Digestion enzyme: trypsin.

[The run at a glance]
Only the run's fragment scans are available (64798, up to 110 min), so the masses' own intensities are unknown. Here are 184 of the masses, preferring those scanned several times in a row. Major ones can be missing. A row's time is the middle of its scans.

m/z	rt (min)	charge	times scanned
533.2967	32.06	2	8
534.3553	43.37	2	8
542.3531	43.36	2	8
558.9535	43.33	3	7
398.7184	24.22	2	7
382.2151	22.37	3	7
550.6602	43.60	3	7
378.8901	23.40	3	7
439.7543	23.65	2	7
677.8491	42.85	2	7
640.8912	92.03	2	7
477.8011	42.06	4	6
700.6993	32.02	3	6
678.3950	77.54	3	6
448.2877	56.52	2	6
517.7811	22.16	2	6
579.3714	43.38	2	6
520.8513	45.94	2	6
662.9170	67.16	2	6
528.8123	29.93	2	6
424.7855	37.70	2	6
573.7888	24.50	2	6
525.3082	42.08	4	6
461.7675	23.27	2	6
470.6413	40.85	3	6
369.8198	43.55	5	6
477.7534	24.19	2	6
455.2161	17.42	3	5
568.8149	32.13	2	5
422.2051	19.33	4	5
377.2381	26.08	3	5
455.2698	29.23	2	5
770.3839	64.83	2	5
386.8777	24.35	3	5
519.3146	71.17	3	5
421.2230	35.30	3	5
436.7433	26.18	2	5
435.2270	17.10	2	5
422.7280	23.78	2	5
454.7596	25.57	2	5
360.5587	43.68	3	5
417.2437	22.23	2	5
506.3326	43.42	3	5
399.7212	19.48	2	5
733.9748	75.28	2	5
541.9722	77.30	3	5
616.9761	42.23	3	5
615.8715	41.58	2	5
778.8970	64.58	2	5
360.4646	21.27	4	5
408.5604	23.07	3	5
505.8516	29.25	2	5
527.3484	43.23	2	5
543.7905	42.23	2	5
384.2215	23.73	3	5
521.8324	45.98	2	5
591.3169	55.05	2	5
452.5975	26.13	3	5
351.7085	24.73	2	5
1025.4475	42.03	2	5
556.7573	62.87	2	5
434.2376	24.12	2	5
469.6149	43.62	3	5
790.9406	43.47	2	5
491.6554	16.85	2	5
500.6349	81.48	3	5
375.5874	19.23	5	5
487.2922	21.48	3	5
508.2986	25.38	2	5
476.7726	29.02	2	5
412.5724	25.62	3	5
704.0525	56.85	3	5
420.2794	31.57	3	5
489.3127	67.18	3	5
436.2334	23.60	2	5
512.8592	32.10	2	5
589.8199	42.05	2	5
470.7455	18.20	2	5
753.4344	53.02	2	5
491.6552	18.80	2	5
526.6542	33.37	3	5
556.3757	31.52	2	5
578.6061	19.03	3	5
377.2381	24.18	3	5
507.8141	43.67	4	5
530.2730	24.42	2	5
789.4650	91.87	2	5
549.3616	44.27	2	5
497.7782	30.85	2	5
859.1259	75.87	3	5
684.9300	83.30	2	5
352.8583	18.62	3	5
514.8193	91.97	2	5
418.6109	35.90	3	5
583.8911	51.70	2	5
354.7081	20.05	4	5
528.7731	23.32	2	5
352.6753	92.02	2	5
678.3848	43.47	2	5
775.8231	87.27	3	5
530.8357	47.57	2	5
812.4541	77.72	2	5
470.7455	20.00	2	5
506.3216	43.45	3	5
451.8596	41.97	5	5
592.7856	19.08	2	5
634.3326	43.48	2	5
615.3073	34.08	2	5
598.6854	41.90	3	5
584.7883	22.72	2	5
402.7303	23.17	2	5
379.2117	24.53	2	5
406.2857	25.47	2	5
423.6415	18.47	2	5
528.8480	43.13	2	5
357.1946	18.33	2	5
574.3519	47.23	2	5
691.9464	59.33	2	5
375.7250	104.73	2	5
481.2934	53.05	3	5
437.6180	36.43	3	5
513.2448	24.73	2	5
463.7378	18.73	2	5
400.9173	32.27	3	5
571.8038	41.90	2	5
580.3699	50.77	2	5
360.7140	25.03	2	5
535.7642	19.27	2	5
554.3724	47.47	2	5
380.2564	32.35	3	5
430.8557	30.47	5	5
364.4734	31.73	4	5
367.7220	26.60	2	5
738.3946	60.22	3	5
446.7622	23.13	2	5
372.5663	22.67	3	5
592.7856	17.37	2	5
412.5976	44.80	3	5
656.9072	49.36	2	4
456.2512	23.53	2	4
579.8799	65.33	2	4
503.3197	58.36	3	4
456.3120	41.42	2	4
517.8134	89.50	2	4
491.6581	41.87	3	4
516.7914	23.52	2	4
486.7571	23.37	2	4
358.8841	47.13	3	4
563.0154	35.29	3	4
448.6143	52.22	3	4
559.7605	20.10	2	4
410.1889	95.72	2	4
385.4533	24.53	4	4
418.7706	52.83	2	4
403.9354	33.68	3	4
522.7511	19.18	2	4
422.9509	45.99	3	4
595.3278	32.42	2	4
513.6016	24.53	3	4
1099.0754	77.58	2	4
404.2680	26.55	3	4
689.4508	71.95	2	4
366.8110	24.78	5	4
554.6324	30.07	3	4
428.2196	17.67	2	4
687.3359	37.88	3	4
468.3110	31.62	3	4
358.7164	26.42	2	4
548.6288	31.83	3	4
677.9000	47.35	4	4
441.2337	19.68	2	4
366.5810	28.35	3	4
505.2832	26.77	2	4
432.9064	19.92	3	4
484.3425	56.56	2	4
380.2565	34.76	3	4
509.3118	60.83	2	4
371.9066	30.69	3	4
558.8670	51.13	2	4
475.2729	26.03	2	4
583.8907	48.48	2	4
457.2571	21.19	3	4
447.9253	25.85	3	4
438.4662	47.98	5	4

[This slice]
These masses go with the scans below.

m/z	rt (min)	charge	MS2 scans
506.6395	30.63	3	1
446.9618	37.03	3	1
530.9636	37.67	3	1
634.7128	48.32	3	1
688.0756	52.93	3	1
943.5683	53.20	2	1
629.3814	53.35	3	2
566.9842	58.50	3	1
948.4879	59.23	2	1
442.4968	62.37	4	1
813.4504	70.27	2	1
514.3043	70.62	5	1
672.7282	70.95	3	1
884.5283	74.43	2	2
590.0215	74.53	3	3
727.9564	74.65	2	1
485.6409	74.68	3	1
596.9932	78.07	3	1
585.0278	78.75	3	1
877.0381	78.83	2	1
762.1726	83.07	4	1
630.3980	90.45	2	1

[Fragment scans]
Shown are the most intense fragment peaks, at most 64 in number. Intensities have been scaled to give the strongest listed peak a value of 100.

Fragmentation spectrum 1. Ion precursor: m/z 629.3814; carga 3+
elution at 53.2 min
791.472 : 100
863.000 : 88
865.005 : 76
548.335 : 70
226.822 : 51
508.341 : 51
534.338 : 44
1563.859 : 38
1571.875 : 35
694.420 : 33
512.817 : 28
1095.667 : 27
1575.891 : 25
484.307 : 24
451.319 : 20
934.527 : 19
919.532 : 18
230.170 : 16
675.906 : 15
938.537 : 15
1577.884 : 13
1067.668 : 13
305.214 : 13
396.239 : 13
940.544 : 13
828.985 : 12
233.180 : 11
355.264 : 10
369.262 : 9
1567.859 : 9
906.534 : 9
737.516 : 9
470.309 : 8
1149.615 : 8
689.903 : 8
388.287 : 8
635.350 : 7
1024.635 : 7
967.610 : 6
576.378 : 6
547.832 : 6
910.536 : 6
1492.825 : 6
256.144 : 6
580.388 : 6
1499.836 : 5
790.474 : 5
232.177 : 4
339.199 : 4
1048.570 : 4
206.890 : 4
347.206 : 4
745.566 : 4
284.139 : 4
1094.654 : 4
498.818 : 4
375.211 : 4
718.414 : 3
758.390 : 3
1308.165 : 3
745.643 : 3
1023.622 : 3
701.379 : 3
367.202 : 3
ID: [TMTpro]-K[TMTpro]TEGAPWGK[TMTpro]
Conf.: 0.99
Ions assigned: 791.47 is y4; 548.34 is b5 2+; 508.34 is y2; 694.42 is y3; 512.82 is b4 2+; 1095.67 is b5; 484.31 is b3 2+; 451.32 is y1; 919.53 is y6; 1067.67 is a5; 305.21 is intact tag; 396.24 is y4 2+; 369.26 is b1 2+; 737.52 is b1; 1149.62 is y8; 689.90 is b7 2+; 1024.64 is b4; 967.61 is b3; 256.14 is int(PW-CO); 339.20 is y3-NH3 2+; 1048.57 is y7; 284.14 is int(PW); 718.41 is b8 2+

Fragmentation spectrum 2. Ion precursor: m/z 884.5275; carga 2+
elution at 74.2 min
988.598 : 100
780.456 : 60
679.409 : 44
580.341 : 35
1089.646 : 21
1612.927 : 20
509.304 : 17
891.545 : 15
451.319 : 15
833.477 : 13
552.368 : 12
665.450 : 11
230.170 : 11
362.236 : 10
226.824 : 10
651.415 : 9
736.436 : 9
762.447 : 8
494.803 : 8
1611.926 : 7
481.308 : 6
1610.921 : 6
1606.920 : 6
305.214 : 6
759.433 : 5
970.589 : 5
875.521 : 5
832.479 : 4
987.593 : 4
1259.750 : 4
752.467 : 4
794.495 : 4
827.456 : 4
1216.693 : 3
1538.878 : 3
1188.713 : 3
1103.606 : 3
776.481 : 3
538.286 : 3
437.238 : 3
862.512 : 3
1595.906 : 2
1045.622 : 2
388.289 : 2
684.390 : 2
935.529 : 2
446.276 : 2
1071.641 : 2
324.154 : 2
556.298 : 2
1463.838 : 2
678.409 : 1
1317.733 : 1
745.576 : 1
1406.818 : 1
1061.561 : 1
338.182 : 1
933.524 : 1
ID: [TMTpro]-GFAVTPPELTK[TMTpro]
Conf.: 0.99
Ions assigned: 988.60 is y6; 780.46 is b5; 679.41 is b4; 580.34 is b3; 1089.65 is y7; 509.30 is b2; 891.55 is y5; 451.32 is y1; 552.37 is y2; 665.45 is y3; 362.24 is b1; 651.42 is a4; 762.45 is b5-H2O; 494.80 is y6 2+; 481.31 is a2; 305.21 is intact tag; 970.59 is y6-H2O; 875.52 is precursor-H2O 2+; 1259.75 is y9; 752.47 is a5; 794.50 is y4; 1216.69 is b9; 1188.71 is y8; 1103.61 is b8; 776.48 is y4-H2O; 538.29 is int(PPELT); 437.24 is int(PPEL); 446.28 is y5 2+; 1071.64 is y7-H2O; 324.15 is int(PPE); 1317.73 is b10; 1406.82 is y10

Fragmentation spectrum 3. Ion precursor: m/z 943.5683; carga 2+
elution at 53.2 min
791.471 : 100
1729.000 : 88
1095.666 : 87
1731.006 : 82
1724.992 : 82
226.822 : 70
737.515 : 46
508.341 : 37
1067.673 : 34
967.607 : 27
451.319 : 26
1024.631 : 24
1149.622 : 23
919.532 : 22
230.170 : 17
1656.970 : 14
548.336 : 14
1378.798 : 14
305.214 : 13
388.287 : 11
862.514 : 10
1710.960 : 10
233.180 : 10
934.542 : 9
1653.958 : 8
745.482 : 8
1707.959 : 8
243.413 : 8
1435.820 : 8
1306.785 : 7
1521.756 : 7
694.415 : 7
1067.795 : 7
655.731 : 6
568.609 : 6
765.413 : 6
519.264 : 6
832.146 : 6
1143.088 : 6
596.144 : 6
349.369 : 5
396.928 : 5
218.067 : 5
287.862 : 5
Same neutral mass as scan 1, in a different charge state and at about the same time. The peaks in common include that scan's b5, b5 2+, y1, y2, y3, y4, y6 and y8.
ID: [TMTpro]-K[TMTpro]TEGAPWGK[TMTpro]
Conf.: 0.99
Ions assigned: 791.47 is y4; 1095.67 is b5; 737.52 is b1; 508.34 is y2; 1067.67 is a5; 967.61 is b3; 451.32 is y1; 1024.63 is b4; 1149.62 is y8; 919.53 is y6; 548.34 is b5 2+; 1378.80 is b7; 305.21 is intact tag; 862.51 is y5; 1435.82 is b8; 694.42 is y3

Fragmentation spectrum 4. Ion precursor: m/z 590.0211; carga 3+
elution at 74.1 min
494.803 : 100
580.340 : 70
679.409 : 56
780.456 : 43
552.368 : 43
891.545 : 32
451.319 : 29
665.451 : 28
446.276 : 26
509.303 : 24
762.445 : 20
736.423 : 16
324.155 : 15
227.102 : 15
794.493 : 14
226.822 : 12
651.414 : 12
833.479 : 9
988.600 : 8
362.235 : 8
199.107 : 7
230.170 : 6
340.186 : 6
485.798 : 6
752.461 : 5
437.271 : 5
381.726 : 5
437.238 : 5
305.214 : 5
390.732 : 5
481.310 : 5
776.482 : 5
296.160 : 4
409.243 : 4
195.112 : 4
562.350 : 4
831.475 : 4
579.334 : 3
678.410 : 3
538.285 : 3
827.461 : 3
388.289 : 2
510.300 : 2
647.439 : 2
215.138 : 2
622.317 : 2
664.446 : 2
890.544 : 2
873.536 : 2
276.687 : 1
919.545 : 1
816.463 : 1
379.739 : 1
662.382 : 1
The same neutral mass as scan 2, at another charge and at about the same time. Shared peaks include scan 2's y1, y2, y3, y4, y5, y5 2+, y6 and y6 2+.
ID: [TMTpro]-GFAVTPPELTK[TMTpro]
Conf.: 0.99
Ions assigned: 494.80 is y6 2+; 580.34 is b3; 679.41 is b4; 780.46 is b5; 552.37 is y2; 891.55 is y5; 451.32 is y1; 665.45 is y3; 446.28 is y5 2+; 509.30 is b2; 762.45 is b5-H2O; 324.16 is int(PPE); 227.10 is int(PE); 794.49 is y4; 651.41 is a4; 988.60 is y6; 362.24 is b1; 199.11 is int(TP); 340.19 is int(PEL); 485.80 is y6-H2O 2+; 752.46 is a5; 437.27 is y5-H2O 2+; 437.24 is int(PPEL); 305.21 is intact tag; 481.31 is a2; 776.48 is y4-H2O; 296.16 is int(TPP); 195.11 is int(PP); 538.29 is int(PPELT); 647.44 is y3-H2O; 215.14 is int(LT); 873.54 is y5-H2O; 276.69 is y2 2+

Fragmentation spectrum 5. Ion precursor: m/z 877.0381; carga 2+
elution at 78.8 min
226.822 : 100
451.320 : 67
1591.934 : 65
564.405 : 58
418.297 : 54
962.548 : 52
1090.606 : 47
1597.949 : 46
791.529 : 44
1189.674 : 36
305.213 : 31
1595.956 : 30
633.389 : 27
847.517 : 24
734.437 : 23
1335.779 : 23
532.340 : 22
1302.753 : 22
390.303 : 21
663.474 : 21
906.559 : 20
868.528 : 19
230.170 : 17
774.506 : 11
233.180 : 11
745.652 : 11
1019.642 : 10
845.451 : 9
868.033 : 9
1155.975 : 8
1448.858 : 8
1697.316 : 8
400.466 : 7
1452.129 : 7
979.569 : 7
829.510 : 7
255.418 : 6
ID: [TMTpro]-INTTLDQVLK[TMTpro]
Conf.: 0.99
Ions assigned: 451.32 is y1; 564.41 is y2; 418.30 is b1; 962.55 is b6; 1090.61 is b7; 791.53 is y4; 1189.67 is b8; 305.21 is intact tag; 633.39 is b3; 847.52 is b5; 734.44 is b4; 1335.78 is y9; 532.34 is b2; 1302.75 is b9; 390.30 is a1; 663.47 is y3; 906.56 is y5; 868.53 is precursor-NH3 2+; 774.51 is y4-NH3; 1019.64 is y6; 868.03 is precursor-H2O 2+; 829.51 is b5-H2O

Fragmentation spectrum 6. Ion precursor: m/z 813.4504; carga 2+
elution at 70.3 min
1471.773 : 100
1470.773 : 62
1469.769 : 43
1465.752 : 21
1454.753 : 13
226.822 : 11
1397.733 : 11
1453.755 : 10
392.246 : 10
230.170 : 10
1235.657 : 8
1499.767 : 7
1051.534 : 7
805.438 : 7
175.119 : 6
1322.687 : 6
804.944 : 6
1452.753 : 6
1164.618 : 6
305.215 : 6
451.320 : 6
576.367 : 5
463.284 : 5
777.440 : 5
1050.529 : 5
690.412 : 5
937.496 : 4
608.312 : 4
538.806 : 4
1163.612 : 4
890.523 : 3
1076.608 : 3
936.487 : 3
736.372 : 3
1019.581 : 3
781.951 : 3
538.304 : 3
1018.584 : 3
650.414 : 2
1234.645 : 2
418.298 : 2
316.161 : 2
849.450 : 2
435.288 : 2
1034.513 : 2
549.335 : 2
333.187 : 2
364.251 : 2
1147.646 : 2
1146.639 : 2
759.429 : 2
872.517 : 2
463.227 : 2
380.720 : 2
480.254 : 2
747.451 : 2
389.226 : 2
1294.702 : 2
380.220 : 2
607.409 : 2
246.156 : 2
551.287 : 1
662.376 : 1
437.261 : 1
ID: [TMTpro]-SALNSLQGAFSAR
Conf.: 0.99
Ions assigned: 392.25 is b1; 175.12 is y1; 305.22 is intact tag; 576.37 is b3; 463.28 is b2; 777.44 is b5; 1050.53 is y10; 690.41 is b4; 608.31 is y6; 1163.61 is y11; 890.52 is b6; 936.49 is y9; 736.37 is y7; 1019.58 is b7 isotope; 1018.58 is b7; 1234.65 is y12; 316.16 is y3-NH3; 849.45 is y8; 435.29 is a2; 333.19 is y3; 364.25 is a1; 1147.65 is b9 isotope; 1146.64 is b9; 759.43 is b5-H2O; 872.52 is b6-H2O; 463.23 is y4-NH3; 480.25 is y4; 246.16 is y2; 551.29 is y5

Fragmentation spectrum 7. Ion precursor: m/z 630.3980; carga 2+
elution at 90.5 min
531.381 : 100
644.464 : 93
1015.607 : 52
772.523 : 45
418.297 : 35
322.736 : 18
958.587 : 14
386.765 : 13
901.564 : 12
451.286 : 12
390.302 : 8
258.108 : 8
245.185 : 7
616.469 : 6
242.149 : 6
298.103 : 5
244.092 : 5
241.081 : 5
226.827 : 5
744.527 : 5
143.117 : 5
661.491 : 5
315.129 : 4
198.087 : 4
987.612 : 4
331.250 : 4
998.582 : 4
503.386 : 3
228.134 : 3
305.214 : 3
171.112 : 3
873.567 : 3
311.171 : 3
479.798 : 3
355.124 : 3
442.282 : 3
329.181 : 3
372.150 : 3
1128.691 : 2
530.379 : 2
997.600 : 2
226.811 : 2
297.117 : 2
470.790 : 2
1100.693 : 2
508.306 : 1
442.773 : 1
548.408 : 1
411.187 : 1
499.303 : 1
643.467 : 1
ID: [TMTpro]-LLLQEGGLI
Conf.: 0.99
Ions assigned: 531.38 is b2; 644.46 is b3; 1015.61 is b7; 772.52 is b4; 418.30 is b1; 958.59 is b6; 901.56 is b5; 390.30 is a1; 258.11 is int(QE); 245.19 is y2; 616.47 is a3; 242.15 is int(LQ); 244.09 is int(EGG); 744.53 is a4; 143.12 is int(GL-CO); 315.13 is int(QEG); 987.61 is a7; 998.58 is b7-NH3; 503.39 is a2; 228.13 is int(GGL); 305.21 is intact tag; 171.11 is int(GL); 873.57 is a5; 372.15 is int(QEGG); 1128.69 is b8; 997.60 is b7-H2O; 297.12 is int(QEG-H2O); 1100.69 is a8

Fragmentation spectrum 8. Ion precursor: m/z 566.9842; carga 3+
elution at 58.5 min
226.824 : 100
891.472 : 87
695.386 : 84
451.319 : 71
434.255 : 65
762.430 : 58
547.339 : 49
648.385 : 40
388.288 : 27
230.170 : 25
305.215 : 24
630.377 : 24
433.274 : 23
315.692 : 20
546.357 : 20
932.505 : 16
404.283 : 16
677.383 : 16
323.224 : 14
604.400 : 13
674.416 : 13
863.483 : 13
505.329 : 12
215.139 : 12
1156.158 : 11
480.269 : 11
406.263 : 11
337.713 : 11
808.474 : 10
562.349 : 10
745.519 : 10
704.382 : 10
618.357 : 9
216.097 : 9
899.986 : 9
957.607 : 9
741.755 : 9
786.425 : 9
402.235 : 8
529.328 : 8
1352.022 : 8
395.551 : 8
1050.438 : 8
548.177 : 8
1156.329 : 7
ID: [TMTpro]-EITNEIEDK[TMTpro]
Conf.: 0.99
Ions assigned: 891.47 is b5; 695.39 is y3; 451.32 is y1; 434.26 is b1; 762.43 is b4; 547.34 is b2; 648.39 is b3; 305.22 is intact tag; 630.38 is b3-H2O; 677.38 is y3-H2O; 215.14 is int(IT); 406.26 is a1; 808.47 is y4; 216.10 is int(TN); 529.33 is b2-H2O

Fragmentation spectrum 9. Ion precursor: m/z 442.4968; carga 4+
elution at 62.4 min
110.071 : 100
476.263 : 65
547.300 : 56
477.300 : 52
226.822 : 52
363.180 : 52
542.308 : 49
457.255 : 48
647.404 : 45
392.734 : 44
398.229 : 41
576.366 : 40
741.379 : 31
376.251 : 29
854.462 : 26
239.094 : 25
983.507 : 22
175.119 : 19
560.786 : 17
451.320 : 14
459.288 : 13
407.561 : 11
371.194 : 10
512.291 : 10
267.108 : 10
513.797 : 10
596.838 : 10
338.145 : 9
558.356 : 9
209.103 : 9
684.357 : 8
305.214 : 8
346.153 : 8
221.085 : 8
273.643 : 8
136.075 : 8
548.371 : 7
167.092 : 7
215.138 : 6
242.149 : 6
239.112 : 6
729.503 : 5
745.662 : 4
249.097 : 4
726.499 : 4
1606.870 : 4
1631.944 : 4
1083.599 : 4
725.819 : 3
ID: [TMTpro]-ATVAHELGHALGMR
Conf.: 0.99
Ions assigned: 110.07 is imm H; 476.26 is y4; 547.30 is y5; 477.30 is b2; 363.18 is y3; 542.31 is b8 2+; 457.26 is b6 2+; 647.40 is b4; 392.73 is b5 2+; 576.37 is b3; 741.38 is y7; 376.25 is b1; 854.46 is y8; 983.51 is y9; 175.12 is y1; 560.79 is y10 2+; 459.29 is b2-H2O; 407.56 is b9 3+; 371.19 is y7 2+; 267.11 is int(HE); 513.80 is b7 2+; 338.15 is int(AHE); 558.36 is b3-H2O; 209.10 is int(AH); 684.36 is y6; 305.21 is intact tag; 346.15 is y3-NH3; 548.37 is a3; 242.15 is int(ALG); 239.11 is int(HE-CO); 249.10 is int(HE-H2O); 1083.60 is b8

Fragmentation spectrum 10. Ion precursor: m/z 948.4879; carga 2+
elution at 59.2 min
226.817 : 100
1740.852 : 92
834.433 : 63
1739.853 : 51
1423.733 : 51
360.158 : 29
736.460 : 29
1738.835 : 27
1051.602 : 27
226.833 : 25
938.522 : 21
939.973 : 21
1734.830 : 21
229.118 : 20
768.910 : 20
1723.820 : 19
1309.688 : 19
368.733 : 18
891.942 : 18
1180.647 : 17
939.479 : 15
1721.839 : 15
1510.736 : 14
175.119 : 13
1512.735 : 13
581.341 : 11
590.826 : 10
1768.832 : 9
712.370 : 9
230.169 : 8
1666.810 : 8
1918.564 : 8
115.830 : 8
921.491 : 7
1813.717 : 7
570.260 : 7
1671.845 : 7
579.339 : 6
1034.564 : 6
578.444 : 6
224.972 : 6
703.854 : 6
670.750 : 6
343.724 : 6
ID: LDMLNEELSDK[TMTpro]ER
Conf.: 0.99
Ions assigned: 834.43 is y11 2+; 1423.73 is y9; 360.16 is b3; 736.46 is y3; 1051.60 is y6; 938.52 is y5; 939.97 is precursor-NH3 2+; 229.12 is b2; 768.91 is y10 2+; 1309.69 is y8; 891.94 is y12 2+; 1180.65 is y7; 939.48 is precursor-H2O 2+; 1721.84 is b12; 175.12 is y1; 590.83 is y7 2+; 712.37 is y9 2+; 921.49 is y5-NH3; 570.26 is b5-NH3; 703.85 is y9-NH3 2+

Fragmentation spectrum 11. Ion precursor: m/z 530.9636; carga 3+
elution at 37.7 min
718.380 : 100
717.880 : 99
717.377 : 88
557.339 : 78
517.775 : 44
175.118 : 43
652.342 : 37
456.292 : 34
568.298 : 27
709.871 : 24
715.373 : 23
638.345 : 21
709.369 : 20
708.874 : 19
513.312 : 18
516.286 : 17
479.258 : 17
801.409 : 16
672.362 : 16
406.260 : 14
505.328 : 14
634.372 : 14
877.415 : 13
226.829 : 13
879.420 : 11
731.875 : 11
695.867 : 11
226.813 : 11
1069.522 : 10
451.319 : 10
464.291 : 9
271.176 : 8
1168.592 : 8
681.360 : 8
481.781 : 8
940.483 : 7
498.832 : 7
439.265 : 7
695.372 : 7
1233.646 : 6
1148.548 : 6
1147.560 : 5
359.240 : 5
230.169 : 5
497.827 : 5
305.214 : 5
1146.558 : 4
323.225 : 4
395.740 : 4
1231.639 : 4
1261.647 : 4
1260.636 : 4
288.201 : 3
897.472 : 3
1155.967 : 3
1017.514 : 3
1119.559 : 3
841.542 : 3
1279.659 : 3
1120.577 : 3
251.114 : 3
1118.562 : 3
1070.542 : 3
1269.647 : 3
ID: [TMTpro]-TVEREDTPAIR
Conf.: 0.99
Ions assigned: 557.34 is y5; 517.78 is b6 2+; 175.12 is y1; 652.34 is b9 2+; 456.29 is y4; 568.30 is b7 2+; 479.26 is y8 2+; 801.41 is y7; 672.36 is y6; 406.26 is b1; 505.33 is b2; 634.37 is b3; 1069.52 is y9-NH3; 271.18 is y2-NH3; 1168.59 is y10-NH3; 940.48 is y8-NH3; 439.27 is y4-NH3; 359.24 is y3; 305.21 is intact tag; 395.74 is b4 2+; 288.20 is y2; 1017.51 is b6-NH3; 1119.56 is b7-NH3 isotope; 1118.56 is b7-NH3

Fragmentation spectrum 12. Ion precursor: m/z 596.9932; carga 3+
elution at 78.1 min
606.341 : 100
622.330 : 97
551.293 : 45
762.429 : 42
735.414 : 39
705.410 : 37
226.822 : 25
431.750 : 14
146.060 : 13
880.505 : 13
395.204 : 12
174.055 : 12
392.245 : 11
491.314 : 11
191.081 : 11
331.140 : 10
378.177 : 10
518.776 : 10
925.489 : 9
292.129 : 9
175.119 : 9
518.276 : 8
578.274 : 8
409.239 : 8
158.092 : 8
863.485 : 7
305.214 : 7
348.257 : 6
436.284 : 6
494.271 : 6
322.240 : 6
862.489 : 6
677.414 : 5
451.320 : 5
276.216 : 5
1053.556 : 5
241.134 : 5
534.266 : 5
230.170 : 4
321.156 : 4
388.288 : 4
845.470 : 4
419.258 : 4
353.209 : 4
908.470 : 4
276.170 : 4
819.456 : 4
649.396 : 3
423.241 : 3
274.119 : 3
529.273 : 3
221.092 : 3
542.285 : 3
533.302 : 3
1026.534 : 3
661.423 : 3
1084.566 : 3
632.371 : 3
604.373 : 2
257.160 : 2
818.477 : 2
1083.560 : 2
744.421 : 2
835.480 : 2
ID: [TMTpro]-TEVAGTGM[Oxidation]VDGK[TMTpro]
Conf.: 0.35
Competing matches: none of these (confidence 0.65)
Ions assigned: 606.34 is y3-NH3; 762.43 is b5; 705.41 is b4; 491.31 is y2-NH3; 863.49 is b6; 305.21 is intact tag; 862.49 is y6-CH4SO; 677.41 is a4; 451.32 is y1; 534.27 is y8-NH3 2+; 845.47 is b6-H2O; 353.21 is y4-NH3 2+; 908.47 is y6-H2O; 1084.57 is y8; 744.42 is b5-H2O; 835.48 is a6

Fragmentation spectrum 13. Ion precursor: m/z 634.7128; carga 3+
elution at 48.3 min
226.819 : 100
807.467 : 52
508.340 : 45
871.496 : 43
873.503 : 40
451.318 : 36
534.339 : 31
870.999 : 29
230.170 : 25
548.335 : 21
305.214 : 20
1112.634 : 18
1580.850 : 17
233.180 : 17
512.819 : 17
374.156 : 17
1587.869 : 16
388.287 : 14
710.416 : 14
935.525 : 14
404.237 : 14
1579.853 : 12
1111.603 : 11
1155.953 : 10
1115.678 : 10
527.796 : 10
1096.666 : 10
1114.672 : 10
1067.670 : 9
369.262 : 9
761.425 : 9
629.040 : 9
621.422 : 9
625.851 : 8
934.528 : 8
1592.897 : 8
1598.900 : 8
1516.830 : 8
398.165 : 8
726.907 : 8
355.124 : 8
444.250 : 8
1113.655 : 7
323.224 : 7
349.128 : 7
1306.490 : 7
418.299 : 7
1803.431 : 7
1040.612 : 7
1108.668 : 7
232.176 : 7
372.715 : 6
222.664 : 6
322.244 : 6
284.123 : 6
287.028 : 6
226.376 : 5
Compared with scan 1, this peptide measures about 15.99 Da heavier. Shared peaks include scan 1's b1 2+, b4 2+, b5 2+, y1 and y2. Shifted by that mass, divided by the ion's charge: that scan's y3 to 710.42, y4 to 807.47, y4 2+ to 404.24, y6 to 935.53.
ID: [TMTpro]-K[TMTpro]TEGAPW[Oxidation]GK[TMTpro]
Conf.: 0.75
Competing matches: none of these (confidence 0.25)
Ions assigned: 807.47 is y4; 508.34 is y2; 451.32 is y1; 548.34 is b5 2+; 305.21 is intact tag; 512.82 is b4 2+; 710.42 is y3; 935.53 is y6; 404.24 is y4 2+; 369.26 is b1 2+; 629.04 is precursor-NH3 3+

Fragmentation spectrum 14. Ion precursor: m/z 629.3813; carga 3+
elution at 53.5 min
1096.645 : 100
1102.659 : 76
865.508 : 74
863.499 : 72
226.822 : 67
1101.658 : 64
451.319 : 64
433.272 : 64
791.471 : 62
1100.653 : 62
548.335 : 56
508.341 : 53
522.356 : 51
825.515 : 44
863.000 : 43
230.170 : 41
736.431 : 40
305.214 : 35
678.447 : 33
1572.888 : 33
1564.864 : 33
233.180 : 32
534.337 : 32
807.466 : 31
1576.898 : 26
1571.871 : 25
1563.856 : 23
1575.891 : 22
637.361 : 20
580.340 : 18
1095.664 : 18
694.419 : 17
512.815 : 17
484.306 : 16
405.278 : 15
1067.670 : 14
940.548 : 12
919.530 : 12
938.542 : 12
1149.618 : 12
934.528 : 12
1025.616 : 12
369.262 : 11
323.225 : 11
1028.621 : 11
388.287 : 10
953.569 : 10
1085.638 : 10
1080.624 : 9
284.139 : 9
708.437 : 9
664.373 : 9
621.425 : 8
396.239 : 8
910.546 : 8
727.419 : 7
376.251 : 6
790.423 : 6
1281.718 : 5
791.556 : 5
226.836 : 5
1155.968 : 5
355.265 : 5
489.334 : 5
The same neutral mass as scan 3, at another charge and at about the same time. Recurring here: that scan's b5, b5 2+, y1, y2, y3, y4, y6 and y8.
ID: [TMTpro]-K[TMTpro]TEGAPWGK[TMTpro]
Conf.: 0.99
Ions assigned: 451.32 is y1; 791.47 is y4; 548.34 is b5 2+; 508.34 is y2; 305.21 is intact tag; 1095.66 is b5; 694.42 is y3; 512.82 is b4 2+; 484.31 is b3 2+; 1067.67 is a5; 919.53 is y6; 1149.62 is y8; 369.26 is b1 2+; 396.24 is y4 2+

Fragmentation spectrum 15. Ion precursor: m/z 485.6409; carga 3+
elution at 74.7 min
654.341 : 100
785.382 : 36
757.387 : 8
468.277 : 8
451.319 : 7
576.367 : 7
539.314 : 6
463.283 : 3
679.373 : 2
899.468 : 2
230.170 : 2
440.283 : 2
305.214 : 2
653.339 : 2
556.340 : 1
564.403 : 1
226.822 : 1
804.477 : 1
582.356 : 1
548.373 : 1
ID: [TMTpro]-ASLIDSLK[TMTpro]
Conf.: 0.90
Ions assigned: 451.32 is y1; 576.37 is b3; 463.28 is b2; 305.21 is intact tag; 564.40 is y2; 804.48 is b5; 548.37 is a3

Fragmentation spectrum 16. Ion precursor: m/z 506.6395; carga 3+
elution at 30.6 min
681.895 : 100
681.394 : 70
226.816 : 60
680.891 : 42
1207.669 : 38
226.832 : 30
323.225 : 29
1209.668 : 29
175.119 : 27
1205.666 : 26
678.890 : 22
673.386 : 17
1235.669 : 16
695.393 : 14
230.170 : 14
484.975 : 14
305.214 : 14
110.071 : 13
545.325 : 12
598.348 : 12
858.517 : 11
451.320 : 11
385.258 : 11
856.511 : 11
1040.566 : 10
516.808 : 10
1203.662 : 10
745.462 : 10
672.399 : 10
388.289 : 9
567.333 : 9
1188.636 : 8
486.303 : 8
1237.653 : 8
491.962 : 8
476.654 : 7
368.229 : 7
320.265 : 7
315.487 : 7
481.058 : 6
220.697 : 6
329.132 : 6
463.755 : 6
ID: no confident match

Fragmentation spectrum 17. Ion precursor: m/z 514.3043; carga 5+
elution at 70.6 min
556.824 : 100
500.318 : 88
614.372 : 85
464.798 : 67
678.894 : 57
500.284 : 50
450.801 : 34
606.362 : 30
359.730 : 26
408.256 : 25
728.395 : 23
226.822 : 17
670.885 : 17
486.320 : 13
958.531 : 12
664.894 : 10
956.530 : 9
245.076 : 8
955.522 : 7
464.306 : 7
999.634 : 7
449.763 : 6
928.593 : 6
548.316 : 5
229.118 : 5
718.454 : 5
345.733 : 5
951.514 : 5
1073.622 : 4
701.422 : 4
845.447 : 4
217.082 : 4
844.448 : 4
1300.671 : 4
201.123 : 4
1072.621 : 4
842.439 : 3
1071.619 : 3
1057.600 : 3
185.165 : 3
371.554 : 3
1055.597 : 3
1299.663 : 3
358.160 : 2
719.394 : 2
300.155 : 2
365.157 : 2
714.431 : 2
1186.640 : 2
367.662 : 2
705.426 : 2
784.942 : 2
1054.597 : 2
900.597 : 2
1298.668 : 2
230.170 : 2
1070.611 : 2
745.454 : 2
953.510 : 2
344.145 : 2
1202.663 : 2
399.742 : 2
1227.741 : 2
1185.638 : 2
ID: [TMTpro]-RGSLPIALDEVITD[Dehydrated]GHK[TMTpro]R
Conf.: 0.75
Competing matches: [TMTpro]-RGSLPIALDEVIT[Dehydrated]DGHK[TMTpro]R (confidence 0.10); none of these (confidence 0.15)
The doubt is over which residue is modified.
Ions assigned, taking the likeliest candidate: 556.82 is y7 2+; 500.32 is b7 2+; 614.37 is b9 2+; 464.80 is b6 2+; 678.89 is b10 2+; 500.28 is y6 2+; 606.36 is y8 2+; 359.73 is b4 2+; 408.26 is b5 2+; 728.40 is y10 2+; 670.89 is y9 2+; 245.08 is int(DE); 999.63 is b7; 449.76 is y5 2+; 928.59 is b6; 548.32 is y7-NH3 2+; 229.12 is int(LD); 718.45 is b4; 701.42 is b4-NH3; 217.08 is int(DE-CO); 201.12 is int(SL); 371.55 is y7 3+; 358.16 is int(LDE); 719.39 is y10-H2O 2+; 300.16 is int(ALD); 784.94 is y11 2+; 900.60 is a6; 344.15 is int(DEV); 399.74 is b5-NH3 2+; 1227.74 is b9

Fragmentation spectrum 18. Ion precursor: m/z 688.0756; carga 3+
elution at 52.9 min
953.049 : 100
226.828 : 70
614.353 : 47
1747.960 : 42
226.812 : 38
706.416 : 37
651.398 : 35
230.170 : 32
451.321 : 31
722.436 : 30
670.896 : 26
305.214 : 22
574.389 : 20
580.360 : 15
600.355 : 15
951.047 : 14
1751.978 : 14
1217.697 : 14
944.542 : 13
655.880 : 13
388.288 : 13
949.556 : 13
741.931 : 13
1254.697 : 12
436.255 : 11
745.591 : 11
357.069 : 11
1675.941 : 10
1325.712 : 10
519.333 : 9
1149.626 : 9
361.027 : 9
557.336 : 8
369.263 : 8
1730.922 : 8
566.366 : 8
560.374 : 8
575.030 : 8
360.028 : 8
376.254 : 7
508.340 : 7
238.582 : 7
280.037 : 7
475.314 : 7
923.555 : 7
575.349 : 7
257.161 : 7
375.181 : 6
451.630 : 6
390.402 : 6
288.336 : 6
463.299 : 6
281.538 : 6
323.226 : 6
ID: [TMTpro]-K[TMTpro]STGMNLAAEK[TMTpro]
Conf.: 0.99
Ions assigned: 614.35 is b6 2+; 706.42 is b8 2+; 651.40 is y3; 451.32 is y1; 722.44 is y4; 670.90 is b7 2+; 305.21 is intact tag; 580.36 is y2; 949.56 is y6; 741.93 is b9 2+; 1325.71 is y10; 557.34 is b5 2+; 369.26 is b1 2+; 463.30 is b3 2+

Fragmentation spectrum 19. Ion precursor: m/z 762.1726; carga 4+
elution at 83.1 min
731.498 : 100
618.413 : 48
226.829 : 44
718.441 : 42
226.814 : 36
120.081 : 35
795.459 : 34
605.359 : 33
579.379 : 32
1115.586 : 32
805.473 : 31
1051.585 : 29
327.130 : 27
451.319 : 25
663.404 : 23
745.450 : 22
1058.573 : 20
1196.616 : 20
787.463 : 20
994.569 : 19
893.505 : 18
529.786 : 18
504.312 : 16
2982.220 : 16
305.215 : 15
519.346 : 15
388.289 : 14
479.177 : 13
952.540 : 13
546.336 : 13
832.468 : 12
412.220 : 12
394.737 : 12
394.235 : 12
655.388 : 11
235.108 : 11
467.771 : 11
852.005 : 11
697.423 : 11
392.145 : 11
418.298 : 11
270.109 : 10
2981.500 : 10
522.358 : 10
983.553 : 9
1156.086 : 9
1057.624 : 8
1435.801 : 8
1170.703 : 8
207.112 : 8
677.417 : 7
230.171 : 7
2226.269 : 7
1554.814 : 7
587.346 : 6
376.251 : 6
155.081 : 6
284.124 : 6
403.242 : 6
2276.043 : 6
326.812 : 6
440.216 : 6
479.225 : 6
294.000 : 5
ID: [TMTpro]-AQTISFEDFITYK[TMTpro]GEQGAK[TMTpro]
Conf.: 0.99
Ions assigned: 718.44 is b4; 120.08 is imm F; 795.46 is y9 2+; 605.36 is b3; 579.38 is y3; 805.47 is b5; 451.32 is y1; 663.40 is y7 2+; 1196.62 is b8; 787.46 is b5-H2O; 893.51 is y6; 504.31 is b2; 305.22 is intact tag; 479.18 is int(SFED); 952.54 is b6; 852.01 is y10 2+; 697.42 is int(TYK[TMTpro]); 392.15 is int(FED); 522.36 is y2; 587.35 is b3-H2O; 376.25 is b1

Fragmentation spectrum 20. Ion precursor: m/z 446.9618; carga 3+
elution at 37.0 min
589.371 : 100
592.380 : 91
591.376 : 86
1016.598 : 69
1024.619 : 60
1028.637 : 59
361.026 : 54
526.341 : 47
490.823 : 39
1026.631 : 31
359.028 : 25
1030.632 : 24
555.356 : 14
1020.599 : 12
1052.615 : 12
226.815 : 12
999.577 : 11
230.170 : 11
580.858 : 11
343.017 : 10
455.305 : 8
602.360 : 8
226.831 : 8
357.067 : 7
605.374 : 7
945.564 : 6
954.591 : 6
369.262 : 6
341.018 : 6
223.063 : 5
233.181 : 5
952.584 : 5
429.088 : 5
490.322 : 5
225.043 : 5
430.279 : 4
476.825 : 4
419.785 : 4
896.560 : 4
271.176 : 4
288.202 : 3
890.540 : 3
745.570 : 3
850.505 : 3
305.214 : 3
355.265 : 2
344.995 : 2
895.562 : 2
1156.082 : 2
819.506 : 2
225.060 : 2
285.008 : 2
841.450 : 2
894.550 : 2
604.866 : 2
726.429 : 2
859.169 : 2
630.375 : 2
ID: [TMTpro]-K[TMTpro]TAAAIR
Conf.: 0.90
Ions assigned: 526.34 is b5 2+; 490.82 is b4 2+; 455.31 is b3 2+; 602.36 is y6; 369.26 is b1 2+; 430.28 is y4; 419.79 is b2 2+; 271.18 is y2-NH3; 288.20 is y2; 305.21 is intact tag

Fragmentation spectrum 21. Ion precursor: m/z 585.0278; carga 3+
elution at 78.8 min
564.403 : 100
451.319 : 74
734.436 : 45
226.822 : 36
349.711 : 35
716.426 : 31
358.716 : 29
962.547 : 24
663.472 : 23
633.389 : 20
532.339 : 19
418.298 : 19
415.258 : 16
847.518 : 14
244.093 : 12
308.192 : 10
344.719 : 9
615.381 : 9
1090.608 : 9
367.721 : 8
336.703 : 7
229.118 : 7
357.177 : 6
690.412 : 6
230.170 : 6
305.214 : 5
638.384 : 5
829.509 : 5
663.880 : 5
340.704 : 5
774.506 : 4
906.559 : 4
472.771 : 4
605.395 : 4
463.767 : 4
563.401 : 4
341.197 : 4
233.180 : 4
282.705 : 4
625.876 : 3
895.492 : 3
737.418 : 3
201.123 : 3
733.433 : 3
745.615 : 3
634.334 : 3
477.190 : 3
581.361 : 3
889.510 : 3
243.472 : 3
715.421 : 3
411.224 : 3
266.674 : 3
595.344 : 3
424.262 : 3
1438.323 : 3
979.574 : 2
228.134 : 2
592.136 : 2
The same neutral mass as scan 5, at another charge and at about the same time. Shared peaks include scan 5's b4, b5, b6, b7, y1, y2, y3 and y5.
ID: [TMTpro]-INTTLDQVLK[TMTpro]
Conf.: 0.99
Ions assigned: 564.40 is y2; 451.32 is y1; 734.44 is b4; 716.43 is b4-H2O; 962.55 is b6; 663.47 is y3; 633.39 is b3; 532.34 is b2; 418.30 is b1; 847.52 is b5; 244.09 is int(DQ); 615.38 is b3-H2O; 1090.61 is b7; 229.12 is int(LD); 357.18 is int(LDQ); 305.21 is intact tag; 829.51 is b5-H2O; 774.51 is y4-NH3; 906.56 is y5; 605.40 is a3; 282.71 is y2 2+; 201.12 is int(LD-CO); 228.13 is int(QV)

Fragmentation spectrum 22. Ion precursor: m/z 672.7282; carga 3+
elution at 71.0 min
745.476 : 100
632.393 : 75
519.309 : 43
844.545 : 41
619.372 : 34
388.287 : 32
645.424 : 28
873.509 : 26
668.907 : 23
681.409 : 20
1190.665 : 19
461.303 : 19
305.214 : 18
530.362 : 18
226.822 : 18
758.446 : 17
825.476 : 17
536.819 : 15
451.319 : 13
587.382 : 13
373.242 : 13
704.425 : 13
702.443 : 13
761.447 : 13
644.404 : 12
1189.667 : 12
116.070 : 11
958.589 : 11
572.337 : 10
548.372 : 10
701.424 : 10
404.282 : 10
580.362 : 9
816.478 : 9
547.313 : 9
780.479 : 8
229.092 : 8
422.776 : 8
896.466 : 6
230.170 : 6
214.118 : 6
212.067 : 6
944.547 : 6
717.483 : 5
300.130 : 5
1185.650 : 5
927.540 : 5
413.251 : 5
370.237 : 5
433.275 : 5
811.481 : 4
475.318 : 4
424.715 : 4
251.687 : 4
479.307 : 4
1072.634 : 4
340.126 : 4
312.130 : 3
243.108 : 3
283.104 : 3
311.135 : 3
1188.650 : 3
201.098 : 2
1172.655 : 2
ID: [TMTpro]-VDILVNNAGGGGPK[TMTpro]P
Conf.: 0.99
Ions assigned: 745.48 is b4; 632.39 is b3; 519.31 is b2; 844.55 is b5; 645.42 is y3; 873.51 is y7; 305.21 is intact tag; 530.36 is y2-H2O; 587.38 is int(GPK[TMTpro]); 702.44 is y4; 644.40 is int(GGPK[TMTpro]); 116.07 is y1; 958.59 is b6; 548.37 is y2; 404.28 is b1; 229.09 is int(NN); 214.12 is int(VN); 944.55 is y8; 717.48 is a4; 300.13 is int(NNA); 1072.63 is b7; 243.11 is int(NAG); 201.10 is int(NN-CO)

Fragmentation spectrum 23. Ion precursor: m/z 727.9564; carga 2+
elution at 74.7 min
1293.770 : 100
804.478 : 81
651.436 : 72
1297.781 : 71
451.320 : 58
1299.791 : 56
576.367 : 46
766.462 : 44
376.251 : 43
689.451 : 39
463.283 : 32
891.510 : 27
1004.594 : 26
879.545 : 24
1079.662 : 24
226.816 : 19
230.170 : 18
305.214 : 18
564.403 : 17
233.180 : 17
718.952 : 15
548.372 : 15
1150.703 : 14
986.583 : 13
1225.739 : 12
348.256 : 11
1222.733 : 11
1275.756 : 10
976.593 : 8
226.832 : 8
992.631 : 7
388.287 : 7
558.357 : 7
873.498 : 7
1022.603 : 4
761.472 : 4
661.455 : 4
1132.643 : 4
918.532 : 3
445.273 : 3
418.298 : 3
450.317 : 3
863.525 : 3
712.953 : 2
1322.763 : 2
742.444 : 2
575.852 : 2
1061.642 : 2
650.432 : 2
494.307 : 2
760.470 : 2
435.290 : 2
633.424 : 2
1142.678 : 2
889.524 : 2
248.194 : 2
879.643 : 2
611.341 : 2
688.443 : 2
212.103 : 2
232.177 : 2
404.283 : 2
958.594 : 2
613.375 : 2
Same neutral mass as scan 15, in a different charge state and at about the same time. Recurring here: scan 15's b2, b3, b5, y1 and y2.
ID: [TMTpro]-ASLIDSLK[TMTpro]
Conf.: 0.99
Ions assigned: 804.48 is b5; 651.44 is y3; 451.32 is y1; 576.37 is b3; 766.46 is y4; 376.25 is b1; 689.45 is b4; 463.28 is b2; 891.51 is b6; 1004.59 is b7; 879.55 is y5; 1079.66 is y7; 305.21 is intact tag; 564.40 is y2; 718.95 is precursor-H2O 2+; 548.37 is a3; 986.58 is b7-H2O; 348.26 is a1; 976.59 is a7; 992.63 is y6; 558.36 is b3-H2O; 873.50 is b6-H2O; 661.46 is a4; 445.27 is b2-H2O; 1061.64 is y7-H2O; 435.29 is a2; 633.42 is y3-H2O

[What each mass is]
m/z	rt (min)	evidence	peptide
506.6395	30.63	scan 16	unknown
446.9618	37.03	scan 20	[TMTpro]-K[TMTpro]TAAAIR
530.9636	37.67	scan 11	[TMTpro]-TVEREDTPAIR
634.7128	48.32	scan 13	[TMTpro]-K[TMTpro]TEGAPW[Oxidation]GK[TMTpro] (uncertain)
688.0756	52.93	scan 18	[TMTpro]-K[TMTpro]STGMNLAAEK[TMTpro]
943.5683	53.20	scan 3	[TMTpro]-K[TMTpro]TEGAPWGK[TMTpro]
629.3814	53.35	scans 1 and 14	[TMTpro]-K[TMTpro]TEGAPWGK[TMTpro]
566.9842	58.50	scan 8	[TMTpro]-EITNEIEDK[TMTpro]
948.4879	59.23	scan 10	LDMLNEELSDK[TMTpro]ER
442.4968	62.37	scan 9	[TMTpro]-ATVAHELGHALGMR
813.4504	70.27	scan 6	[TMTpro]-SALNSLQGAFSAR
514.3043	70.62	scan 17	[TMTpro]-RGSLPIALDEVITD[Dehydrated]GHK[TMTpro]R (site uncertain)
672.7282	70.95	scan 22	[TMTpro]-VDILVNNAGGGGPK[TMTpro]P
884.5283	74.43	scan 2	[TMTpro]-GFAVTPPELTK[TMTpro]
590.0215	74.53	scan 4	[TMTpro]-GFAVTPPELTK[TMTpro]
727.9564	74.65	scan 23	[TMTpro]-ASLIDSLK[TMTpro]
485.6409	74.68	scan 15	[TMTpro]-ASLIDSLK[TMTpro]
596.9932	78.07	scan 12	[TMTpro]-TEVAGTGM[Oxidation]VDGK[TMTpro] (only a guess)
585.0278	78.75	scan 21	[TMTpro]-INTTLDQVLK[TMTpro]
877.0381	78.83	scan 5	[TMTpro]-INTTLDQVLK[TMTpro]
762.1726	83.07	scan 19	[TMTpro]-AQTISFEDFITYK[TMTpro]GEQGAK[TMTpro]
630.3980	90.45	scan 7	[TMTpro]-LLLQEGGLI